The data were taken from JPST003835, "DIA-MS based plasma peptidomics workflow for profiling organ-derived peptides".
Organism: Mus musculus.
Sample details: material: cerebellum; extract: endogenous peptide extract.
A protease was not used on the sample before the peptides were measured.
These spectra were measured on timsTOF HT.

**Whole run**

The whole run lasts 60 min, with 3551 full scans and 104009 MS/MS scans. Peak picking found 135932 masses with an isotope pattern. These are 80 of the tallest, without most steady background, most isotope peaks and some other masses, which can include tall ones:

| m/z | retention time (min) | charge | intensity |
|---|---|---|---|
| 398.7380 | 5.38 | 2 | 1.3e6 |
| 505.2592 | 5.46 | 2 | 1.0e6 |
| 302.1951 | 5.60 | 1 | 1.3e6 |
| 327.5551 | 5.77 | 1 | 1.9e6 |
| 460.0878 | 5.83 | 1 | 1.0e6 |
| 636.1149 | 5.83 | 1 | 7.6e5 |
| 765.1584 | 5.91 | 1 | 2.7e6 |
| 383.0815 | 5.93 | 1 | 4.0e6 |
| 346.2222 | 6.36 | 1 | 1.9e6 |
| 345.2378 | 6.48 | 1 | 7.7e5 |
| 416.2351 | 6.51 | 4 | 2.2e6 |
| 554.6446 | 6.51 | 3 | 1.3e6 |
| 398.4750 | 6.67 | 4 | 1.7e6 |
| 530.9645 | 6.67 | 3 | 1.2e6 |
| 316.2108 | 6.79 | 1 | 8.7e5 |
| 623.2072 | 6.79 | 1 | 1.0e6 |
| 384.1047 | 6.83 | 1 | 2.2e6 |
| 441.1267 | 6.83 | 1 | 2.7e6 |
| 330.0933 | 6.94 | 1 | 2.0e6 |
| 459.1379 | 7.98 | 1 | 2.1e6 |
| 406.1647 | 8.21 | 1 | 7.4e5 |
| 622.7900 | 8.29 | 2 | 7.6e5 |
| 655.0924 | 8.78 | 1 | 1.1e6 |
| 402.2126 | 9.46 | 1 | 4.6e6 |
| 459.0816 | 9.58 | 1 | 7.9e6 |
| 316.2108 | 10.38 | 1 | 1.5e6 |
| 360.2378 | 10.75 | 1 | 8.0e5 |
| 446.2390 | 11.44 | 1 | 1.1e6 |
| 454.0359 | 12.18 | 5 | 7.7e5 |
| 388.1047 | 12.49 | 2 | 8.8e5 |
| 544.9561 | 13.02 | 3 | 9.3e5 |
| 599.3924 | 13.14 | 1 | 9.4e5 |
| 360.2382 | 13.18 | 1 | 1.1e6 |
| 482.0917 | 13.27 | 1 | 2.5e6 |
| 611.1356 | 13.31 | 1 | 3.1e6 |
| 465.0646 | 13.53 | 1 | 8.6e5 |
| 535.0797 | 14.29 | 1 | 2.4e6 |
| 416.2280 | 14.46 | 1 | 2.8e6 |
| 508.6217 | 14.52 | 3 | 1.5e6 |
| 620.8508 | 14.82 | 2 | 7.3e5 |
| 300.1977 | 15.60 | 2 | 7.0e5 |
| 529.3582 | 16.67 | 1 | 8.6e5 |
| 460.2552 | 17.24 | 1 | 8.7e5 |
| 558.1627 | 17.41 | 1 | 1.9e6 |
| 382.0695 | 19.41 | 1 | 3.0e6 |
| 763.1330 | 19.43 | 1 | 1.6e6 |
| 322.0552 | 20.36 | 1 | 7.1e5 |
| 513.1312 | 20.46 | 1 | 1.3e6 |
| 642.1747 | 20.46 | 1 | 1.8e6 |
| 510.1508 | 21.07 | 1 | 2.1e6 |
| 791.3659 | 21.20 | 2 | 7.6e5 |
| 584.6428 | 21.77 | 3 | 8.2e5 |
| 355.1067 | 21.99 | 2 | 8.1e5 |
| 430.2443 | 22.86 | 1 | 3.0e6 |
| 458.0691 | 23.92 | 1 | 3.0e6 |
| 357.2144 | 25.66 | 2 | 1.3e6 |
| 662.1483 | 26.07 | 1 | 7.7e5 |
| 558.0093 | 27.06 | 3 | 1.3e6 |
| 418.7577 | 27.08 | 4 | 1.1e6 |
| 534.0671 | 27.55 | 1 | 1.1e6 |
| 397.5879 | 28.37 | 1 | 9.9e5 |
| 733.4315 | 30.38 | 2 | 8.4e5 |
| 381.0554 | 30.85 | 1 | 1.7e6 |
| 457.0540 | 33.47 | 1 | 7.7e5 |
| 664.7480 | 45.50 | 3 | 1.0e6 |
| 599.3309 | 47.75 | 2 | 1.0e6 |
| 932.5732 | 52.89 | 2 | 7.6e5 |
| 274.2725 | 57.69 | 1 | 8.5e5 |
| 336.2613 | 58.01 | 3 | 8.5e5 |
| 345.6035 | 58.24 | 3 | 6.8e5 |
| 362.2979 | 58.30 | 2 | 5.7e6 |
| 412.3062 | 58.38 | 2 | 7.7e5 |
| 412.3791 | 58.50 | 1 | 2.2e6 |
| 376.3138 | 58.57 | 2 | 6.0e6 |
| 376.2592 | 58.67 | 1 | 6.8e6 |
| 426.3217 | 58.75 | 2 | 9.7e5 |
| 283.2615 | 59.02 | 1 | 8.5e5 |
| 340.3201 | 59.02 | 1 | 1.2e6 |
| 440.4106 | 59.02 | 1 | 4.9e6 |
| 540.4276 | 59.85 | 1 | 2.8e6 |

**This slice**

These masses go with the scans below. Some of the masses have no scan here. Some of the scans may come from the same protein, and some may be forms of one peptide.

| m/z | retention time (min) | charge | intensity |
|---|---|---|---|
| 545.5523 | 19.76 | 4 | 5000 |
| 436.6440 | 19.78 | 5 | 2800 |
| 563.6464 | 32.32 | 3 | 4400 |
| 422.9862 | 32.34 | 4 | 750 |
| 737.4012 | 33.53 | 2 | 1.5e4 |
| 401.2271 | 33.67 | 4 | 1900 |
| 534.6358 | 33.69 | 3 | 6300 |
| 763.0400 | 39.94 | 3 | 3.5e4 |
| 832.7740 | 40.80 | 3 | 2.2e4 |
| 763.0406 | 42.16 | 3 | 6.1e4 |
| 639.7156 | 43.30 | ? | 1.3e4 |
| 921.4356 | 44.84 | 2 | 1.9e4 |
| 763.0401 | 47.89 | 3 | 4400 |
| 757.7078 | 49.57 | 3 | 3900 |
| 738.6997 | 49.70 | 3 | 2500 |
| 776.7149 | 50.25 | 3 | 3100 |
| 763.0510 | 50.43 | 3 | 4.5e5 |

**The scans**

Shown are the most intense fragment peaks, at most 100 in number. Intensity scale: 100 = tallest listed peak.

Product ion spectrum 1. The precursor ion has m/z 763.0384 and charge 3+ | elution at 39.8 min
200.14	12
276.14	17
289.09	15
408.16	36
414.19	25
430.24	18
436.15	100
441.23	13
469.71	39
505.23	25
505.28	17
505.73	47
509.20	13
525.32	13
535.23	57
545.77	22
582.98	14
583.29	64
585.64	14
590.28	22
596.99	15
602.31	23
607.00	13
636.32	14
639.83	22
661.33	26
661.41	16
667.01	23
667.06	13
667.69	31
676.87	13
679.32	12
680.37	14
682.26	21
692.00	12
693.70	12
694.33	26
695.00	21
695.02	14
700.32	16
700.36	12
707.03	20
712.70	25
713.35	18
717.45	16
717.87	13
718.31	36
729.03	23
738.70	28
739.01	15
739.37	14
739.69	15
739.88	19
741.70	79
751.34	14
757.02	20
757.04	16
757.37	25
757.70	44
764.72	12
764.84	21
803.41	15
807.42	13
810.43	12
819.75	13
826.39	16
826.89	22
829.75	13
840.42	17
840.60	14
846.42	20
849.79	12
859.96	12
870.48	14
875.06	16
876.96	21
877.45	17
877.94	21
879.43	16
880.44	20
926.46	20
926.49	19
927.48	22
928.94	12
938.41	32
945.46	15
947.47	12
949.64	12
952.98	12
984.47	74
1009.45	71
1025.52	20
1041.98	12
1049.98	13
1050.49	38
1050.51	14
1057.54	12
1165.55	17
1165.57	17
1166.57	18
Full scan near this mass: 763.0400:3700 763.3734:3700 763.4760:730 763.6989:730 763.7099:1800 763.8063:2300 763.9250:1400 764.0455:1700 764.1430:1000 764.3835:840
Identified fragments: {"505.28": "y5", "636.32": "y6 +M", "751.34": "y7 +D", "879.43": "y8 +K", "1165.57": "y12", "583.29": "y12(2+)", "639.83": "y13(2+) +L", "739.37": "y15(2+) +QA", "803.41": "y16(2+) +K", "876.96": "y17(2+) +M[+15.9949]", "926.49": "y18(2+) +V", "667.01": "y19(3+) +F", "1057.54": "y20(2+) +D", "289.09": "b2 +[+42.0106]-MD", "436.15": "b3 +F", "535.23": "b4 +V", "682.26": "b5 +M[+15.9949]", "938.41": "b7 +KQ", "469.71": "b7(2+)", "1009.45": "b8 +A", "505.23": "b8(2+)", "590.28": "b10(2+) +LG", "826.39": "b15(2+)", "984.47": "b18(2+) +MGK", "1049.98": "b19(2+) +M", "430.24": "y4-H2O", "545.77": "y11-H2O(2+)", "1025.52": "y20-CH4SO(2+)", "408.16": "a3", "741.70": "parent-CH4SO(3+)", "757.04": "parent-H2O(3+)", "757.37": "parent-NH3(3+)", "509.20": "int DFVM[+15.9949]", "739.88": "y15(2+) iso1", "757.70": "parent-NH3(3+) iso1", "826.89": "b15(2+) iso1", "1166.57": "y12 iso1"}
Best match: [+42.0106]-MDFVM[+15.9949]KQALGGATKDMGKMLG
P(correct): 99%
Source protein: Complexin-2 (Cplx2, P84086)

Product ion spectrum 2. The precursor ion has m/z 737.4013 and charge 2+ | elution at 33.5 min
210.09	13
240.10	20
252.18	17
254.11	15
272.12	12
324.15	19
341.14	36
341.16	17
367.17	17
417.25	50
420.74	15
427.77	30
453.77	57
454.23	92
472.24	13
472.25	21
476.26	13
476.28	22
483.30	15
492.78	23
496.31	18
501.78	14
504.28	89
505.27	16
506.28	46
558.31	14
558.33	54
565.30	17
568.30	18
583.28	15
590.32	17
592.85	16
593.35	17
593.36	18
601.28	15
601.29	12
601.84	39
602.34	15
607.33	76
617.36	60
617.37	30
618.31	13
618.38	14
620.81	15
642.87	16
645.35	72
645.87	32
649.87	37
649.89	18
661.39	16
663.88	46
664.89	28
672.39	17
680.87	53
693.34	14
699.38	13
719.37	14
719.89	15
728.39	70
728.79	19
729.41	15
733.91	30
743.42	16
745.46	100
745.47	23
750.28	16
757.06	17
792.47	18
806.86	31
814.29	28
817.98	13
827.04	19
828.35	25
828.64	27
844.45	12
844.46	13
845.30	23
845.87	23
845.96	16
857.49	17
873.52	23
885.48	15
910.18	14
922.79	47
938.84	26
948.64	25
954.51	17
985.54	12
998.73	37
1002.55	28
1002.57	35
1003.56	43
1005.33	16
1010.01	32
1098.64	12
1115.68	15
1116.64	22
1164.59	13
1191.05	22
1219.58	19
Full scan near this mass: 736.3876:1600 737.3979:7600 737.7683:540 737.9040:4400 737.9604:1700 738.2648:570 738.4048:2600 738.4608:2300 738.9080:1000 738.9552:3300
Identified fragments: {"417.25": "y3 +RLE", "504.28": "y4 +S", "617.36": "y5 +L", "745.46": "y6 +K", "873.52": "y7 +Q", "1002.55": "y8 +E", "501.78": "y8(2+)", "558.33": "y9(2+) +L", "601.84": "y10(2+) +S", "645.35": "y11(2+) +S", "680.87": "y12(2+) +A", "272.12": "b3 +[+42.0106]-AAS", "472.24": "b5 +SL", "601.29": "b6 +E", "607.33": "b11(2+)", "663.88": "b12(2+) +L", "985.54": "y8-NH3", "492.78": "y8-H2O(2+)", "592.85": "y10-H2O(2+)", "254.11": "b3-H2O", "341.14": "b4-H2O", "454.23": "b5-H2O", "583.28": "b6-H2O", "728.39": "parent-H2O(2+)", "593.35": "y10-H2O(2+) iso1"}
Best match: [+42.0106]-AASSLEQKLSRLE
P(correct): 99%
Source protein: Dual specificity mitogen-activated protein kinase kinase 7 (Map2k7, Q8CE90)

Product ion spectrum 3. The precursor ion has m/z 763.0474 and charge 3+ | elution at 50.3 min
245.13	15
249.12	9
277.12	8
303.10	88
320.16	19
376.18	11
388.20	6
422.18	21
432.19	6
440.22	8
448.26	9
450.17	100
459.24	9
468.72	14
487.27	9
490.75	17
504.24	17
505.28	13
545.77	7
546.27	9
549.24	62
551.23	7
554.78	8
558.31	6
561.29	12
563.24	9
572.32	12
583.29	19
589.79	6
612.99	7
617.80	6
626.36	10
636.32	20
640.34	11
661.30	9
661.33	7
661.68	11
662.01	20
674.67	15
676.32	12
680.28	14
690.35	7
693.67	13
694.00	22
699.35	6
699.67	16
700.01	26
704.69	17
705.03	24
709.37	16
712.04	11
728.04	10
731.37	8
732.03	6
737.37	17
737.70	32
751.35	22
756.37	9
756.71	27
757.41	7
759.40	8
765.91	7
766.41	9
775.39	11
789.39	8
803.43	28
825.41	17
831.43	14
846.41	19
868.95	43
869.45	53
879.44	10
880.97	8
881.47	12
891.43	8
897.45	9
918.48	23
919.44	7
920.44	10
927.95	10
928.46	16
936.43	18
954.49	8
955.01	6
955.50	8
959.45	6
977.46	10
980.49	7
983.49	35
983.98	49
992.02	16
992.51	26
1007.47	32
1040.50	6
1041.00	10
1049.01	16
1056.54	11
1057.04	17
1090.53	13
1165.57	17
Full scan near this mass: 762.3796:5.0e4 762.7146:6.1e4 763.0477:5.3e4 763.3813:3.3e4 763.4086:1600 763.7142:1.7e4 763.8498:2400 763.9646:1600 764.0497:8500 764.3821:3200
Same precursor as scan 1, but 11 min later. A modification may sit on another residue here, which would move the fragments between the two sites. Recurring here: scan 1's y5, y6, y7, y8, y12, y12(2+) and y16(2+).
Identified fragments: {"320.16": "y3 +MLG", "448.26": "y4 +K", "505.28": "y5 +G", "636.32": "y6 +M", "751.35": "y7 +D", "376.18": "y7(2+)", "879.44": "y8 +K", "440.22": "y8(2+)", "980.49": "y9 +T", "490.75": "y9(2+)", "554.78": "y11(2+) +GA", "1165.57": "y12 +G", "583.29": "y12(2+)", "803.43": "y16(2+)", "868.95": "y17(2+) +M", "918.48": "y18(2+) +V", "992.02": "y19(2+) +F", "661.68": "y19(3+)", "920.44": "b17(2+)", "1090.53": "y11-H2O", "545.77": "y11-H2O(2+)", "1041.00": "b19-H2O(2+)", "388.20": "int MKQ", "432.19": "int KDMG", "459.24": "int MKQA", "487.27": "int VMKQ", "546.27": "y11-H2O(2+) iso1", "662.01": "y19(3+) iso1", "869.45": "y17(2+) iso1", "992.51": "y19(2+) iso1"}
Best match: [+42.0106]-M[+15.9949]DFVMKQALGGATKDMGKMLG
P(correct): 85%
Source protein: Complexin-2 (Cplx2, P84086)

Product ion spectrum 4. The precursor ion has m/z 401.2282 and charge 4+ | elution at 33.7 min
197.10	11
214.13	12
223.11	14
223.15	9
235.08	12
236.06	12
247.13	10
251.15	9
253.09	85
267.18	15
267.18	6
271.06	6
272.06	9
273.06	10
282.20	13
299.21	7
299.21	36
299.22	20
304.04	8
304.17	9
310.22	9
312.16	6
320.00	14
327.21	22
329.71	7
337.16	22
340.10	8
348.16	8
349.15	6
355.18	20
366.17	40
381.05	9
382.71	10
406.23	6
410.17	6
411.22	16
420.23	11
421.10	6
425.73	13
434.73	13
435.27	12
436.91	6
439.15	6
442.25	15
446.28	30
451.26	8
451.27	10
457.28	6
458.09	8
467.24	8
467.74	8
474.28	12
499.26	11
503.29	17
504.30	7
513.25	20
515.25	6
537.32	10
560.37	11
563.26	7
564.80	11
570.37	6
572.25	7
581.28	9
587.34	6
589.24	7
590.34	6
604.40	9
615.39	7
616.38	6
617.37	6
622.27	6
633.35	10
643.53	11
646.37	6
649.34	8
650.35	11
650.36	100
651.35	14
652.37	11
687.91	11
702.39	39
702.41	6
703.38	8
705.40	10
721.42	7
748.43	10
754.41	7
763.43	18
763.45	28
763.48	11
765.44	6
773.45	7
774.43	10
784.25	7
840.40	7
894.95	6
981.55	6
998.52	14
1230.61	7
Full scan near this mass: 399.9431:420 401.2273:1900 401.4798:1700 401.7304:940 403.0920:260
Identified fragments: {"435.27": "y3 +RLF", "650.36": "y6 +GGT", "763.45": "y7 +I", "564.80": "y10(2+) +LDH", "327.21": "b3 +GRI", "474.28": "b4 +F", "702.39": "b6 +LD", "420.23": "b7(2+) +H", "998.52": "y9-NH3", "499.26": "y9-H2O(2+)", "197.10": "b2-NH3", "411.22": "b7-H2O(2+)", "299.21": "a3", "446.28": "a4"}
Best match: GRIFLDHIGGTRLF
P(correct): 90%
Source protein: Protein yippee-like 5 (Ypel5, P62700)

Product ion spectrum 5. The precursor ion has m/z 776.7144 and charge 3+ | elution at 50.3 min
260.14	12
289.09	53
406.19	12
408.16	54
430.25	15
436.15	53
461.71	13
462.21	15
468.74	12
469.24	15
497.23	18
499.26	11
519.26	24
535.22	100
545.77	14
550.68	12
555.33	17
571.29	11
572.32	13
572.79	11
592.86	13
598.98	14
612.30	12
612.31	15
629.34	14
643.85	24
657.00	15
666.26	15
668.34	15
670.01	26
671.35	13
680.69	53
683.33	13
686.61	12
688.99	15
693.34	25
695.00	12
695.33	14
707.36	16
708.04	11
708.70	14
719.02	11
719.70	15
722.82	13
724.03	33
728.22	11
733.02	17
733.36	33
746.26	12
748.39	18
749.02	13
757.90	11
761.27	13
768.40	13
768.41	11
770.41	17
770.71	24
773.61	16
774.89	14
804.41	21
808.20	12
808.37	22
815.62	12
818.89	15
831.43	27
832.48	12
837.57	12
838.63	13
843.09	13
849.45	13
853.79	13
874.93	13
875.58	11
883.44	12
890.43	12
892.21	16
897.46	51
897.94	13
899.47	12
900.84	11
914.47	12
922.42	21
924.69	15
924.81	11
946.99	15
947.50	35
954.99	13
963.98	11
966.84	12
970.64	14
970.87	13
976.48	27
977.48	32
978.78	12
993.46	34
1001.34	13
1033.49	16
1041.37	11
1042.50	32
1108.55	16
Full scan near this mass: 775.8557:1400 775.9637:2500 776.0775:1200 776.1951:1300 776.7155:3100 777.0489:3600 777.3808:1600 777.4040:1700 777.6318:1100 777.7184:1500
Against scan 1, the neutral mass is about 41.03 Da heavier. Recurring here: that scan's b2, b3 and b4. Shifted by that mass, divided by the ion's charge: scan 1's y17(2+) to 897.46 (y18(2+) here), y18(2+) to 946.99 (y19(2+) here), y19(3+) to 680.69 (y20(3+) here).
Identified fragments: {"693.34": "y7", "808.37": "y8 +D", "468.74": "y9(2+) +K", "519.26": "y10(2+) +T", "1108.55": "y11 +A", "668.34": "y14(2+) +LGG", "897.46": "y18(2+)", "946.99": "y19(2+) +V", "680.69": "y20(3+) +F", "719.02": "y21(3+) +D", "289.09": "b2 +[+42.0106]-MD", "436.15": "b3 +F", "535.22": "b4 +V", "666.26": "b5 +M", "922.42": "b7 +KQ", "461.71": "b7(2+)", "993.46": "b8 +A", "497.23": "b8(2+)", "976.48": "b18(2+)", "545.77": "y11-H2O(2+)", "1033.49": "b19-NH3(2+)", "408.16": "a3", "770.71": "parent-H2O(3+)", "430.25": "int GKML", "462.21": "b7(2+) iso1"}
Best match: [+42.0106]-MDFVMKQALGGATKDMGKMLGG
P(correct): 99%
Source protein: Complexin-2 (Cplx2, P84086)

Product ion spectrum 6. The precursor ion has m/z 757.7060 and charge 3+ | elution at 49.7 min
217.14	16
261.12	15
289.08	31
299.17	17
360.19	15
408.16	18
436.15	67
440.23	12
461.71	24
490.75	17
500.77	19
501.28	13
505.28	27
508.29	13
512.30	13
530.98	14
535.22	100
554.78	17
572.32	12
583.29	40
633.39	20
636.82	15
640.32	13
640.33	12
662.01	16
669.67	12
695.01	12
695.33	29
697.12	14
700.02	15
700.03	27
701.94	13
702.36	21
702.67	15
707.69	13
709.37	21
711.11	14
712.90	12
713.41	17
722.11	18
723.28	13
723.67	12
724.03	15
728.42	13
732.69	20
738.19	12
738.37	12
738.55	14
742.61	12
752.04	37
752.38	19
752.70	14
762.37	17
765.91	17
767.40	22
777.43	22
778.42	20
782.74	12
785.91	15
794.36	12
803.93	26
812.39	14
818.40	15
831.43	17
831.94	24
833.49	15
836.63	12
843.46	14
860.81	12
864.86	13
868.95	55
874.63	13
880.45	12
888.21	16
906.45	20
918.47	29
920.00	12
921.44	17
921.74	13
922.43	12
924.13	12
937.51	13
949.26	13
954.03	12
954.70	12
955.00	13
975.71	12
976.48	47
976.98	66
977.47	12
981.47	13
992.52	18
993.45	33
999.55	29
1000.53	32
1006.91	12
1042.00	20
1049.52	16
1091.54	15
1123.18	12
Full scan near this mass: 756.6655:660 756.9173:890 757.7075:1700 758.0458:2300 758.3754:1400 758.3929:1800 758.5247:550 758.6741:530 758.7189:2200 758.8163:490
Relative to scan 1, this peptide measures about 16.00 Da lighter. Recurring here: that scan's b2, b3, b4, y5 and y12(2+). Moved by the same mass, divided by the ion's charge: scan 1's b7 to 922.43, b7(2+) to 461.71, b8 to 993.45, b15(2+) to 818.40, b18(2+) to 976.48.
Identified fragments: {"505.28": "y5", "440.23": "y8(2+) +KDM", "490.75": "y9(2+) +T", "554.78": "y11(2+) +GA", "583.29": "y12(2+) +G", "868.95": "y17(2+)", "918.47": "y18(2+) +V", "1049.52": "y20(2+) +DF", "700.02": "y20(3+)", "289.08": "b2 +[+42.0106]-MD", "436.15": "b3 +F", "535.22": "b4 +V", "794.36": "b6 +MK", "922.43": "b7 +Q", "461.71": "b7(2+)", "993.45": "b8 +A", "818.40": "b15(2+)", "976.48": "b18(2+) +MGK", "1042.00": "b19(2+) +M", "1091.54": "y11-NH3", "752.38": "b14-NH3(2+)", "408.16": "a3", "752.04": "parent-NH3(3+)", "976.98": "b18(2+) iso1"}
Best match: [+42.0106]-MDFVMKQALGGATKDMGKMLG
P(correct): 99%
Source protein: Complexin-2 (Cplx2, P84086)

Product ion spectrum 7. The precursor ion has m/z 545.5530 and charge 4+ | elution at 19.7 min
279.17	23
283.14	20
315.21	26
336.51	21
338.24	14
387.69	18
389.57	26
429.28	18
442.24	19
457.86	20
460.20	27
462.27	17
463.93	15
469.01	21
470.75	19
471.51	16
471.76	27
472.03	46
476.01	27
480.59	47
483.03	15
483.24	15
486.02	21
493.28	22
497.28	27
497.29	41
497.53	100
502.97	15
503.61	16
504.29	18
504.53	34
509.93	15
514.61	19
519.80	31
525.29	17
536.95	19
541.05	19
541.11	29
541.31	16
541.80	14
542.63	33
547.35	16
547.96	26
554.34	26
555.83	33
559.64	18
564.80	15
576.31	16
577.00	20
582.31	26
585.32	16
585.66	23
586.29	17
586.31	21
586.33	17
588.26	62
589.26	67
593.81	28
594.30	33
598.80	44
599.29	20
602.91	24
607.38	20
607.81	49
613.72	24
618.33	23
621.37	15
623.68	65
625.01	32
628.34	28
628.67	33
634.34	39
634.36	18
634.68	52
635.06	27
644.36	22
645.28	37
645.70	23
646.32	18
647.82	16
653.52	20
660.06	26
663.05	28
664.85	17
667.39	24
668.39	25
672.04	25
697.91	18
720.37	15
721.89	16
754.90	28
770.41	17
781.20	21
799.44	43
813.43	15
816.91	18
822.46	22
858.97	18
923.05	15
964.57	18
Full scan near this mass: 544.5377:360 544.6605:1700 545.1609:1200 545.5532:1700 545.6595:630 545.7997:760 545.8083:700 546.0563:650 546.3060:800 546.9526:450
Identified fragments: {"279.17": "y2 +LF", "554.34": "y4 +KF", "588.26": "b6", "645.28": "b7 +G", "607.81": "b12(2+)", "720.37": "b14(2+) +PK", "480.59": "b14(3+)", "813.43": "b16(2+) +SV", "542.63": "b16(3+)", "585.32": "b17(3+) +K", "634.34": "b18(3+) +F", "672.04": "b19(3+) +L", "598.80": "b12-H2O(2+)", "599.29": "b12-NH3(2+)", "647.82": "b13-NH3(2+)", "754.90": "b15-H2O(2+)", "541.05": "parent-H2O(4+)", "315.21": "int KSV", "460.20": "int GRMD", "462.27": "int SVKF", "667.39": "int PRTSPK", "585.66": "b17(3+) iso1", "634.68": "b18(3+) iso1"}
Best match: GAGRMDGKPRTSPKSVKFLF
P(correct): 90%
Source protein: Mitochondrial 2-oxoglutarate/malate carrier protein (Slc25a11, Q9CR62)

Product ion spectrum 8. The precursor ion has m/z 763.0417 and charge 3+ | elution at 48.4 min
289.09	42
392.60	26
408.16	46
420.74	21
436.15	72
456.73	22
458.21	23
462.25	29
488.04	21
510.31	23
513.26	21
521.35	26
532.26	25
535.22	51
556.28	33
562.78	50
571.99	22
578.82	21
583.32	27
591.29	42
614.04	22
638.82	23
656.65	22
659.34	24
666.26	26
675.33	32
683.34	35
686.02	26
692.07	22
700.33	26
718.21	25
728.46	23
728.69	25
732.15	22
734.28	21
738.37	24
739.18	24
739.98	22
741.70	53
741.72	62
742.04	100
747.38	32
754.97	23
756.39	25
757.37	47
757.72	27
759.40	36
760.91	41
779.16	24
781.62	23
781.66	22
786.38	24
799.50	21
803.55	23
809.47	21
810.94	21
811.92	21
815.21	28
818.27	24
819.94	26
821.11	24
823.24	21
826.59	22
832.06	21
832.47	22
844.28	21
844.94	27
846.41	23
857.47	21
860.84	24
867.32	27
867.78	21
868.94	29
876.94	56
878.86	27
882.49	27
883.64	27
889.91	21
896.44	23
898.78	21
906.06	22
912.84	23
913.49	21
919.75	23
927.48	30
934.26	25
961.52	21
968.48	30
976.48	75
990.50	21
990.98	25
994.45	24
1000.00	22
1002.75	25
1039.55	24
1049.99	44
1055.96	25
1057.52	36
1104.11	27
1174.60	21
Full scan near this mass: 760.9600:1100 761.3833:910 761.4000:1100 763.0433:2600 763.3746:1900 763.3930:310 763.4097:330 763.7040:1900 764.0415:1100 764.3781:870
Same precursor as scan 1, but 9 min later. A modification may sit on another residue here, which would move the fragments between the two sites. Shared peaks include that scan's b2, b3, b4, b19(2+), y17(2+) and y20(2+).
Identified fragments: {"562.78": "y11(2+)", "591.29": "y12(2+) +G", "683.34": "y14(2+) +AL", "747.38": "y15(2+) +Q", "876.94": "y17(2+) +MK", "1000.00": "y19(2+) +FV", "1057.52": "y20(2+) +D", "289.09": "b2 +[+42.0106]-MD", "436.15": "b3 +F", "535.22": "b4 +V", "666.26": "b5 +M", "976.48": "b18(2+)", "1049.99": "b19(2+) +M[+15.9949]", "638.82": "y13-H2O(2+)", "738.37": "y15-H2O(2+)", "844.94": "y17-CH4SO(2+)", "408.16": "a3", "757.37": "parent-NH3(3+)"}
Best match: [+42.0106]-MDFVMKQALGGATKDMGKM[+15.9949]LG
P(correct): 60%
Competing matches: [+42.0106]-MDFVMKQALGGATKDM[+15.9949]GKMLG 40%
The site of the modification is ambiguous.
Source protein: Complexin-2 (Cplx2, P84086)

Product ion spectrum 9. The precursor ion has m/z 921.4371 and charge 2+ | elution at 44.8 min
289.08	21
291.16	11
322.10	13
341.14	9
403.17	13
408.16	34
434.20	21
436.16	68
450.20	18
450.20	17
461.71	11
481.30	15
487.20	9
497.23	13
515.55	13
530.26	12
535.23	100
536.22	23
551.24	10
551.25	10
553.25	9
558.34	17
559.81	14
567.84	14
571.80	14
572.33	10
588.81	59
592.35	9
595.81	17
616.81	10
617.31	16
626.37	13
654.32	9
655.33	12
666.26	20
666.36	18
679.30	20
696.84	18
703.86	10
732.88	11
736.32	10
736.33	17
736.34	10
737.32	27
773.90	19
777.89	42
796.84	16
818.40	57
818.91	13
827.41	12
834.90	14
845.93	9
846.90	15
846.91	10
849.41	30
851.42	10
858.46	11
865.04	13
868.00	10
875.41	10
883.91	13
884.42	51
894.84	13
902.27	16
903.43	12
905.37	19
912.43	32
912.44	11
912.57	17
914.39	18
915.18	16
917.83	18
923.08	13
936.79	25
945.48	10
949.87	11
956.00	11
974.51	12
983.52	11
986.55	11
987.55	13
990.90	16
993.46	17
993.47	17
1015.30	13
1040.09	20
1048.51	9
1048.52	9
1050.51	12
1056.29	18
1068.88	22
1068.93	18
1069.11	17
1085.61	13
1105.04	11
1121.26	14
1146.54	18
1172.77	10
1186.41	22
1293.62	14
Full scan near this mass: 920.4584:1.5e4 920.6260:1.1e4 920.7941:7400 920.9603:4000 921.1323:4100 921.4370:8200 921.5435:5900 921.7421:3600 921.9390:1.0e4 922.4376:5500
Compared with scan 6, the neutral mass is about 429.24 Da lighter. The peaks in common include that scan's b2, b3, b4, b8 and b15(2+). Moved by the same mass, divided by the ion's charge: that scan's y17(2+) to 654.32 (y13(2+) here), y18(2+) to 703.86 (y14(2+) here), y20(2+) to 834.90 (y16(2+) here).
Identified fragments: {"322.10": "y3 +DMG", "450.20": "y4 +K", "551.25": "y5 +T", "679.30": "y7 +GA", "736.33": "y8 +G", "849.41": "y9 +L", "1048.51": "y11 +QA", "588.81": "y12(2+) +K", "654.32": "y13(2+) +M", "703.86": "y14(2+) +V", "834.90": "y16(2+) +DF", "289.08": "b2 +[+42.0106]-MD", "436.16": "b3 +F", "535.23": "b4 +V", "666.26": "b5 +M", "993.46": "b8 +KQA", "497.23": "b8(2+)", "696.84": "b13(2+)", "818.40": "b15(2+) +KD", "883.91": "b16(2+) +M", "903.43": "y10-NH3", "1146.54": "b10-NH3", "875.41": "b16-NH3(2+)", "408.16": "a3", "912.43": "parent-H2O(2+)"}
Best match: [+42.0106]-MDFVMKQALGGATKDMG
P(correct): 99%
Source protein: Complexin-2 (Cplx2, P84086)

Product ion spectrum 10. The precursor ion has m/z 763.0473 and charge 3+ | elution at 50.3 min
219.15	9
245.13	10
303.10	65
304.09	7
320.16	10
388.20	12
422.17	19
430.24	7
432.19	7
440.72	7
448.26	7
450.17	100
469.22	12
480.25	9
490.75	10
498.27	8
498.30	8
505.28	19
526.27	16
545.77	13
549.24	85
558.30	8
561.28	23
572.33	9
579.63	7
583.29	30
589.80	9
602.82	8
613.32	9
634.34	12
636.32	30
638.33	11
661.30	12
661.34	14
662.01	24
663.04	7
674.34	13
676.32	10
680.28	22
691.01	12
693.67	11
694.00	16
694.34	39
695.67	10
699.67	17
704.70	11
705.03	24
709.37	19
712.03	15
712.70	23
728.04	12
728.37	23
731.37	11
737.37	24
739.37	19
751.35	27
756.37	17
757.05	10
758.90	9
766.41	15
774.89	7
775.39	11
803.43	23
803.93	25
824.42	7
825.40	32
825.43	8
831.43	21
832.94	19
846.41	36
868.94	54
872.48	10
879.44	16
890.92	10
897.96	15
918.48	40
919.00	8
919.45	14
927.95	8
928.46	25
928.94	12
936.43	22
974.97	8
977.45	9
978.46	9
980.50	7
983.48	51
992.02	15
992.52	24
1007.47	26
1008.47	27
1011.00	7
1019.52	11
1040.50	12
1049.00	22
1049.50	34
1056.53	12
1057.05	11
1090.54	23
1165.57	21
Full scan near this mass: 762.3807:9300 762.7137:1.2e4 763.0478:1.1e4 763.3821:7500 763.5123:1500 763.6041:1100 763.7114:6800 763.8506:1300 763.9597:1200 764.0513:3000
The same precursor as scan 3 and at about the same time. Recurring here: that scan's y9, y9(2+), y12, y12(2+), y16(2+), y17(2+), y18(2+) and y19(2+).
Identified fragments: {"320.16": "y3 +MLG", "448.26": "y4 +K", "505.28": "y5 +G", "636.32": "y6 +M", "751.35": "y7 +D", "879.44": "y8 +K", "980.50": "y9 +T", "490.75": "y9(2+)", "526.27": "y10(2+) +A", "1165.57": "y12 +GG", "583.29": "y12(2+)", "739.37": "y15(2+) +QAL", "803.43": "y16(2+) +K", "868.94": "y17(2+) +M", "918.48": "y18(2+) +V", "992.02": "y19(2+) +F", "1090.54": "y11-H2O", "545.77": "y11-H2O(2+)", "388.20": "int MKQ", "432.19": "int KDMG", "803.93": "y16(2+) iso1", "992.52": "y19(2+) iso1"}
Best match: [+42.0106]-M[+15.9949]DFVMKQALGGATKDMGKMLG
P(correct): 90%
Source protein: Complexin-2 (Cplx2, P84086)

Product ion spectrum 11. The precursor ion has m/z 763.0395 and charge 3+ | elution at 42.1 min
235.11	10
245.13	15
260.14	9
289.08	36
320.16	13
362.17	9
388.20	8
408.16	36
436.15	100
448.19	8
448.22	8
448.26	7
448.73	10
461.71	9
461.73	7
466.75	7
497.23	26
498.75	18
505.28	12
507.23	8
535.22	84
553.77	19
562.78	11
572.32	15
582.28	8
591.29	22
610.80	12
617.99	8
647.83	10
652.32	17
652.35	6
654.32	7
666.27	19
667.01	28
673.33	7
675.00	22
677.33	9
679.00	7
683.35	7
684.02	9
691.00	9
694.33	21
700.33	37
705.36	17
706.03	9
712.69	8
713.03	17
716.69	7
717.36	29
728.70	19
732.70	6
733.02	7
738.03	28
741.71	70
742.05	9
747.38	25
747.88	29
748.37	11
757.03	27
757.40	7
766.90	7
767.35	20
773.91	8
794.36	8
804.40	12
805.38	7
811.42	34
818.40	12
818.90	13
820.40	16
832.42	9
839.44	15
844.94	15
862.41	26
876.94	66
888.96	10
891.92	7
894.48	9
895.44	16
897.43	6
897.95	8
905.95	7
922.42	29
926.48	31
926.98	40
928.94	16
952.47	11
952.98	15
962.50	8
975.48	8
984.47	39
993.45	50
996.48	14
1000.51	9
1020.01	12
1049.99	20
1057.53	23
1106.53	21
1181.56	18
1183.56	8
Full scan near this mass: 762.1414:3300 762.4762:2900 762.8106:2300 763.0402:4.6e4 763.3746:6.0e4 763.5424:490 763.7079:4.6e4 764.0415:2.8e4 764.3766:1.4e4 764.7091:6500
The same precursor as scan 1, but 2 min later. A modification may sit on another residue here, which would move the fragments between the two sites. Shared peaks include that scan's b4, b18(2+), b19(2+), y5, y17(2+), y18(2+), y19(3+) and y20(2+).
Identified fragments: {"320.16": "y3 +MLG", "448.26": "y4 +K", "505.28": "y5 +G", "652.32": "y6 +M[+15.9949]", "767.35": "y7 +D", "895.44": "y8 +K", "448.22": "y8(2+)", "996.48": "y9 +T", "498.75": "y9(2+)", "562.78": "y11(2+) +GA", "1181.56": "y12 +G", "591.29": "y12(2+)", "647.83": "y13(2+) +L", "683.35": "y14(2+) +A", "747.38": "y15(2+) +Q", "811.42": "y16(2+) +K", "876.94": "y17(2+) +M", "926.48": "y18(2+) +V", "617.99": "y18(3+)", "667.01": "y19(3+) +F", "1057.53": "y20(2+) +D", "705.36": "y20(3+)", "289.08": "b2 +[+42.0106]-MD", "436.15": "b3 +F", "535.22": "b4 +V", "666.27": "b5 +M", "794.36": "b6 +K", "922.42": "b7 +Q", "461.71": "b7(2+)", "993.45": "b8 +A", "497.23": "b8(2+)", "1106.53": "b9 +L", "553.77": "b9(2+)", "582.28": "b10(2+) +G", "610.80": "b11(2+) +G", "818.40": "b15(2+)", "891.92": "b16(2+) +M[+15.9949]", "984.47": "b18(2+) +GK", "1049.99": "b19(2+) +M", "844.94": "y17-CH4SO(2+)", "894.48": "y18-CH4SO(2+)", "408.16": "a3", "507.23": "a4", "741.71": "parent-CH4SO(3+)", "757.03": "parent-H2O(3+)", "260.14": "int MK", "362.17": "int DFV", "388.20": "int MKQ", "448.19": "int KDM[+15.9949]G", "747.88": "y15(2+) iso1", "818.90": "b15(2+) iso1", "926.98": "y18(2+) iso1"}
Best match: [+42.0106]-MDFVMKQALGGATKDM[+15.9949]GKMLG
P(correct): 98%
Source protein: Complexin-2 (Cplx2, P84086)

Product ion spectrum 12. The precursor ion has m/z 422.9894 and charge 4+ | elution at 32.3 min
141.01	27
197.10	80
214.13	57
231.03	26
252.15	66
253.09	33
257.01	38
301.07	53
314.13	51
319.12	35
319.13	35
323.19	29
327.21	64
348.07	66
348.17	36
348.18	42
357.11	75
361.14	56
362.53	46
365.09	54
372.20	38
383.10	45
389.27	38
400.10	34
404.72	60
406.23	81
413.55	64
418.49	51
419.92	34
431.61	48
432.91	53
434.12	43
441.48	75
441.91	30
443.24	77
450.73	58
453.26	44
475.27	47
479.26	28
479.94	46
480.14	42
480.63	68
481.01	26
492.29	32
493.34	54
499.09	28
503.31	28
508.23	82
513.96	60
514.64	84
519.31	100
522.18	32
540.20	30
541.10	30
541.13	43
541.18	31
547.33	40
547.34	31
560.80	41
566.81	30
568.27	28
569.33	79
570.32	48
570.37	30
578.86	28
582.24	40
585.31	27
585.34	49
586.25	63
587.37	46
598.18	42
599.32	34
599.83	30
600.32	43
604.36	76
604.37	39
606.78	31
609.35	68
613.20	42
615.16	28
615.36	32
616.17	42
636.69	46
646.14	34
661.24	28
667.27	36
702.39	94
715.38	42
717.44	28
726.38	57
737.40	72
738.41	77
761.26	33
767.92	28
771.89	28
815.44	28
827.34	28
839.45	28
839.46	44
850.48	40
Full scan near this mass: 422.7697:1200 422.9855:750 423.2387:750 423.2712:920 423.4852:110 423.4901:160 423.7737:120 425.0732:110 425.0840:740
Relative to scan 4, this peptide measures about 87.04 Da heavier. The peaks in common include that scan's b3 and b6. Moved by the same mass: scan 4's y6 to 737.40 (y7 here), y7 to 850.48 (y8 here).
Identified fragments: {"737.40": "y7", "850.48": "y8 +I", "738.41": "y13(2+)", "214.13": "b2 +GR", "327.21": "b3 +I", "587.37": "b5 +FL", "702.39": "b6 +D", "839.45": "b7 +H", "441.91": "b12(3+)", "599.32": "y11-H2O(2+)", "197.10": "b2-NH3", "418.49": "parent-H2O(4+)"}
Best match: GRIFLDHIGGTRLFS
P(correct): 90%
Source protein: Protein yippee-like 5 (Ypel5, P62700)

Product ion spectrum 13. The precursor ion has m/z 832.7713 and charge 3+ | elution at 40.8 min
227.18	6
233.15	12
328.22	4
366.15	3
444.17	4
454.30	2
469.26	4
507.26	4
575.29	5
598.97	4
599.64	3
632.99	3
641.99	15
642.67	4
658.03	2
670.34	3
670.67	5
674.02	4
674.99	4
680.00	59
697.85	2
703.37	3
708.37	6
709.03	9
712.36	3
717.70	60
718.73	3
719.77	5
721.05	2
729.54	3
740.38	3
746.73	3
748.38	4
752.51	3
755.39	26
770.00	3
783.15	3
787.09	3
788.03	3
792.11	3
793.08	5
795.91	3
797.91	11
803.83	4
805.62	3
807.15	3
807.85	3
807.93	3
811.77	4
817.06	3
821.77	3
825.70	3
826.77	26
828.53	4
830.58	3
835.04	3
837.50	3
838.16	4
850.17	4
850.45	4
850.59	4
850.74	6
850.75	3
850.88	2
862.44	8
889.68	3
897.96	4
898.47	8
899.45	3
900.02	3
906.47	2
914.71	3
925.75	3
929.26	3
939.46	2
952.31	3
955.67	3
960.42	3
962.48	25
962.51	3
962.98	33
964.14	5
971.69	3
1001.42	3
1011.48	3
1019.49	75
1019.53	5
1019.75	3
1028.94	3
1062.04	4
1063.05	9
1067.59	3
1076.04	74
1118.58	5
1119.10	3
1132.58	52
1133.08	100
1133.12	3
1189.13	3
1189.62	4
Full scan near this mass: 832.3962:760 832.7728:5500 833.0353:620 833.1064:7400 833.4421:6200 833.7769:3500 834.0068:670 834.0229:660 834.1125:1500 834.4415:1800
Identified fragments: {"233.15": "y2 +LT", "507.26": "b7(2+)", "748.38": "b12(2+)", "797.91": "b13(2+) +V", "862.44": "b14(2+) +E", "897.96": "b15(2+) +A", "962.48": "b16(2+) +E", "1019.49": "b17(2+) +N", "1076.04": "b18(2+) +L", "1132.58": "b19(2+) +L", "1189.13": "b20(2+) +L", "328.22": "y3-H2O", "712.36": "b5-NH3", "826.77": "parent-H2O(3+)", "454.30": "int NLLL", "898.47": "b15(2+) iso1", "962.98": "b16(2+) iso1", "1133.08": "b19(2+) iso1"}
Best match: [+42.0106]-TSRRWFHPNITGVEAENLLLT
P(correct): 99%
Source protein: Tyrosine-protein phosphatase non-receptor type 11 (Ptpn11, P35235)

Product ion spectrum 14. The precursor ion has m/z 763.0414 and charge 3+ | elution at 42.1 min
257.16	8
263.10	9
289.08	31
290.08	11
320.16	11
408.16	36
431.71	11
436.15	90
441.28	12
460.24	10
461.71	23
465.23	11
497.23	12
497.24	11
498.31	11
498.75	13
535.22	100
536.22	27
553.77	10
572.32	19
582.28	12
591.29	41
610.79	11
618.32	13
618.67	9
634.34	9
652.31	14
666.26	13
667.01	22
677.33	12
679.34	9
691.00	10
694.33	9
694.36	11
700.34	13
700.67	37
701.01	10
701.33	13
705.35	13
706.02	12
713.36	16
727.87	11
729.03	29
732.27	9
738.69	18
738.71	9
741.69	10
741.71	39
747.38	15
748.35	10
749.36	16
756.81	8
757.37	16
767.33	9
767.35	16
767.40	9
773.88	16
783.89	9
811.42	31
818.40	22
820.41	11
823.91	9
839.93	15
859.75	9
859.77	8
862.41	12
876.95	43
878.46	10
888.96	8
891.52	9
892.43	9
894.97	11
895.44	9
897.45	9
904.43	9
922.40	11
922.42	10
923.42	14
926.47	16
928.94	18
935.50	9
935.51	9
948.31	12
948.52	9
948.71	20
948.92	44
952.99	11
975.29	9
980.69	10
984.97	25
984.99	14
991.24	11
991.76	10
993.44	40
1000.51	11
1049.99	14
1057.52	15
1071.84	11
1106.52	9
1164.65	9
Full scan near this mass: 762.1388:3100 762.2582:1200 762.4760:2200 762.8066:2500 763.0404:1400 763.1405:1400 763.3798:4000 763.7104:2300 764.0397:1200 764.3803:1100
The same precursor as scan 11 and at about the same time. A modification may sit on another residue here, which would move the fragments between the two sites. Shared peaks include that scan's y12(2+), y15(2+), y16(2+), y17(2+), y18(2+), y19(3+), y20(2+) and y20(3+).
Identified fragments: {"652.31": "y6", "767.35": "y7 +D", "895.44": "y8 +K", "498.75": "y9(2+) +T", "591.29": "y12(2+) +GGA", "747.38": "y15(2+) +QAL", "811.42": "y16(2+) +K", "876.95": "y17(2+) +M", "926.47": "y18(2+) +V", "667.01": "y19(3+) +F", "1057.52": "y20(2+) +D", "705.35": "y20(3+)", "289.08": "b2 +[+42.0106]-MD", "436.15": "b3 +F", "535.22": "b4 +V", "666.26": "b5 +M", "922.42": "b7 +KQ", "461.71": "b7(2+)", "993.44": "b8 +A", "497.23": "b8(2+)", "1106.52": "b9 +L", "553.77": "b9(2+)", "582.28": "b10(2+) +G", "610.79": "b11(2+) +G", "818.40": "b15(2+)", "1049.99": "b19(2+)", "408.16": "a3", "741.71": "parent-CH4SO(3+)", "757.37": "parent-NH3(3+)", "257.16": "int KQ", "441.28": "int KQAL"}
Best match: [+42.0106]-MDFVMKQALGGATKDMGKM[+15.9949]LG
P(correct): 60%
Competing matches: [+42.0106]-MDFVMKQALGGATKDM[+15.9949]GKMLG 40%
The site of the modification is ambiguous.
Source protein: Complexin-2 (Cplx2, P84086)

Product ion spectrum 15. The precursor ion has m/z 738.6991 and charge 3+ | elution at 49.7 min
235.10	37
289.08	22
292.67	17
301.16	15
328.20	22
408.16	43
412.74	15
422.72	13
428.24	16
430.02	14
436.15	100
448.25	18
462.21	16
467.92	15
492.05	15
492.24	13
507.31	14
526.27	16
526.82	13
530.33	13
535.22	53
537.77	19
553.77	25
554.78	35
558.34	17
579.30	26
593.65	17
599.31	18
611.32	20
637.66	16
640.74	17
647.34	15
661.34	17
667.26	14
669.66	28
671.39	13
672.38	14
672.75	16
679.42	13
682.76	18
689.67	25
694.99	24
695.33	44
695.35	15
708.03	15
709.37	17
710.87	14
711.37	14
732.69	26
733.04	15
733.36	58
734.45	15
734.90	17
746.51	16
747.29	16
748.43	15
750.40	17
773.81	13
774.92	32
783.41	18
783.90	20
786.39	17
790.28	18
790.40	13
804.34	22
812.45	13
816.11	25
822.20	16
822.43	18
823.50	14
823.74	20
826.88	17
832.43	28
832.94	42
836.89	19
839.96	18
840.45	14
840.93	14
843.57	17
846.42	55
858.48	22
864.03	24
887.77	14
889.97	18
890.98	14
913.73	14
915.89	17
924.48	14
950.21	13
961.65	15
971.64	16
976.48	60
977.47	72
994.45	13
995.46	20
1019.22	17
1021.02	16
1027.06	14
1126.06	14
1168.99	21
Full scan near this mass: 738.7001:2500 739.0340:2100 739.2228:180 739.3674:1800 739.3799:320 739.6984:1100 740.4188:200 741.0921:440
Compared with scan 6, this peptide measures about 57.02 Da lighter. Recurring here: scan 6's b2, b3, b4 and b18(2+). Moved by the same mass, divided by the ion's charge: scan 6's y5 to 448.25 (y4 here), y11(2+) to 526.27 (y10(2+) here), y12(2+) to 554.78 (y11(2+) here), y17(2+) to 840.45 (y16(2+) here), y18(2+) to 889.97 (y17(2+) here).
Identified fragments: {"448.25": "y4", "579.30": "y5 +M", "822.43": "y7 +KD", "526.27": "y10(2+) +GAT", "554.78": "y11(2+) +G", "611.32": "y12(2+) +L", "710.87": "y14(2+) +QA", "774.92": "y15(2+) +K", "840.45": "y16(2+) +M", "889.97": "y17(2+) +V", "593.65": "y17(3+)", "1021.02": "y19(2+) +DF", "289.08": "b2 +[+42.0106]-MD", "436.15": "b3 +F", "535.22": "b4 +V", "553.77": "b9(2+)", "976.48": "b18(2+)", "977.47": "y9-NH3", "408.16": "a3", "732.69": "parent-H2O(3+)", "733.04": "parent-NH3(3+)", "711.37": "y14(2+) iso1"}
Best match: [+42.0106]-MDFVMKQALGGATKDMGKML
P(correct): 99%
Source protein: Complexin-2 (Cplx2, P84086)

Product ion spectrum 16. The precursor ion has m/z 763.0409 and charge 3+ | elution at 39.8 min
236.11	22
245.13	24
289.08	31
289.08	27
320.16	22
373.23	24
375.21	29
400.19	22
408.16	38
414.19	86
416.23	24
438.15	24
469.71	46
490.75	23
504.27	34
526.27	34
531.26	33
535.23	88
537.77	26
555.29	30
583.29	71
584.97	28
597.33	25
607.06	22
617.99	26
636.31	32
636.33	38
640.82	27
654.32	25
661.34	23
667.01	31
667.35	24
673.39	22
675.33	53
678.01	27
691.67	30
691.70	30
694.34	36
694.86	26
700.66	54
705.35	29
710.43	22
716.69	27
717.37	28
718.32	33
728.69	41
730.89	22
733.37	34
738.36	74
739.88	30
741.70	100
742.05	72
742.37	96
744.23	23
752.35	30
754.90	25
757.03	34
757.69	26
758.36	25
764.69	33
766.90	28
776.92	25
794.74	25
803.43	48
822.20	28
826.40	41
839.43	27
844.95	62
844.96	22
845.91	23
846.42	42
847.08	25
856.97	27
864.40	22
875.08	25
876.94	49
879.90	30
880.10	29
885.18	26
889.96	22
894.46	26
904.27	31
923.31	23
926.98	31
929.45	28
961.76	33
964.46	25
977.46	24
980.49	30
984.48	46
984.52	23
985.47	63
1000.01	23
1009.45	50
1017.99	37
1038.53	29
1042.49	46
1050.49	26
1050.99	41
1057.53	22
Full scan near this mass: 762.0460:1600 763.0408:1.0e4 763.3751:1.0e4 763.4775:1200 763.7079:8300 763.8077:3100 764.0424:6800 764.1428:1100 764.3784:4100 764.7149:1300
Same precursor as scan 11, but 2 min earlier. A modification may sit on another residue here, which would move the fragments between the two sites. The peaks in common include that scan's b2, b4, b18(2+), y3, y17(2+), y18(3+), y19(3+) and y20(2+).
Identified fragments: {"320.16": "y3 +MLG", "636.31": "y6 +MGK", "980.49": "y9 +TKD", "490.75": "y9(2+)", "526.27": "y10(2+) +A", "583.29": "y12(2+) +GG", "803.43": "y16(2+)", "876.94": "y17(2+) +M[+15.9949]", "617.99": "y18(3+) +V", "1000.01": "y19(2+) +F", "667.01": "y19(3+)", "1057.53": "y20(2+) +D", "289.08": "b2 +[+42.0106]-MD", "535.23": "b4 +FV", "469.71": "b7(2+) +M[+15.9949]KQ", "1009.45": "b8 +A", "826.40": "b15(2+)", "984.48": "b18(2+) +MGK", "844.95": "y17-CH4SO(2+)", "408.16": "a3", "741.70": "parent-CH4SO(3+)", "757.03": "parent-H2O(3+)", "373.23": "int KML", "375.21": "int VM[+15.9949]K"}
Best match: [+42.0106]-MDFVM[+15.9949]KQALGGATKDMGKMLG
P(correct): 99%
Source protein: Complexin-2 (Cplx2, P84086)

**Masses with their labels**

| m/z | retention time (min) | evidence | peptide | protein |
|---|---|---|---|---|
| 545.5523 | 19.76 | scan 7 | GAGRMDGKPRTSPKSVKFLF | Slc25a11 |
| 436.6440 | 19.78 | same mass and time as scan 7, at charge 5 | GAGRMDGKPRTSPKSVKFLF | Slc25a11 |
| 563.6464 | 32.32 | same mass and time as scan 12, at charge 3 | GRIFLDHIGGTRLFS | Ypel5 |
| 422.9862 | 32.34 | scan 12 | GRIFLDHIGGTRLFS | Ypel5 |
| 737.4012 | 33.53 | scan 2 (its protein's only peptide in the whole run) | [+42.0106]-AASSLEQKLSRLE | Map2k7 (rests on one peptide) |
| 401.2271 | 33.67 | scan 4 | GRIFLDHIGGTRLF | Ypel5 |
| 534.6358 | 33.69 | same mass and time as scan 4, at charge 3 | GRIFLDHIGGTRLF | Ypel5 |
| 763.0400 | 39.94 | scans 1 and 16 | [+42.0106]-MDFVM[+15.9949]KQALGGATKDMGKMLG | Cplx2 |
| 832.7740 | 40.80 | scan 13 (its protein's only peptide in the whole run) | [+42.0106]-TSRRWFHPNITGVEAENLLLT | Ptpn11 (rests on one peptide) |
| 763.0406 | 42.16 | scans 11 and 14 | [+42.0106]-MDFVMKQALGGATKDM[+15.9949]GKMLG | Cplx2 |
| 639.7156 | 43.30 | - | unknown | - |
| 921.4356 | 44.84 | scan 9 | [+42.0106]-MDFVMKQALGGATKDMG | Cplx2 |
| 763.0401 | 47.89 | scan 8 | [+42.0106]-MDFVMKQALGGATKDMGKM[+15.9949]LG (site uncertain) | Cplx2 |
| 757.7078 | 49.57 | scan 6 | [+42.0106]-MDFVMKQALGGATKDMGKMLG | Cplx2 |
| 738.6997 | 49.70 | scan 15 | [+42.0106]-MDFVMKQALGGATKDMGKML | Cplx2 |
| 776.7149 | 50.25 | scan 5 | [+42.0106]-MDFVMKQALGGATKDMGKMLGG | Cplx2 |
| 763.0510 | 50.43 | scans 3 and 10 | [+42.0106]-M[+15.9949]DFVMKQALGGATKDMGKMLG | Cplx2 |

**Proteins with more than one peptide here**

- Scans 1, 3, 5, 6, 8, 9, 10, 11, 14, 15 and 16: 4 peptides of Complexin-2 (Cplx2, P84086). These scans cover residues 1-22 of its 134 residues.
- Scans 4 and 12: 2 peptides of Protein yippee-like 5 (Ypel5, P62700). These scans cover residues 2-16 of its 121 residues.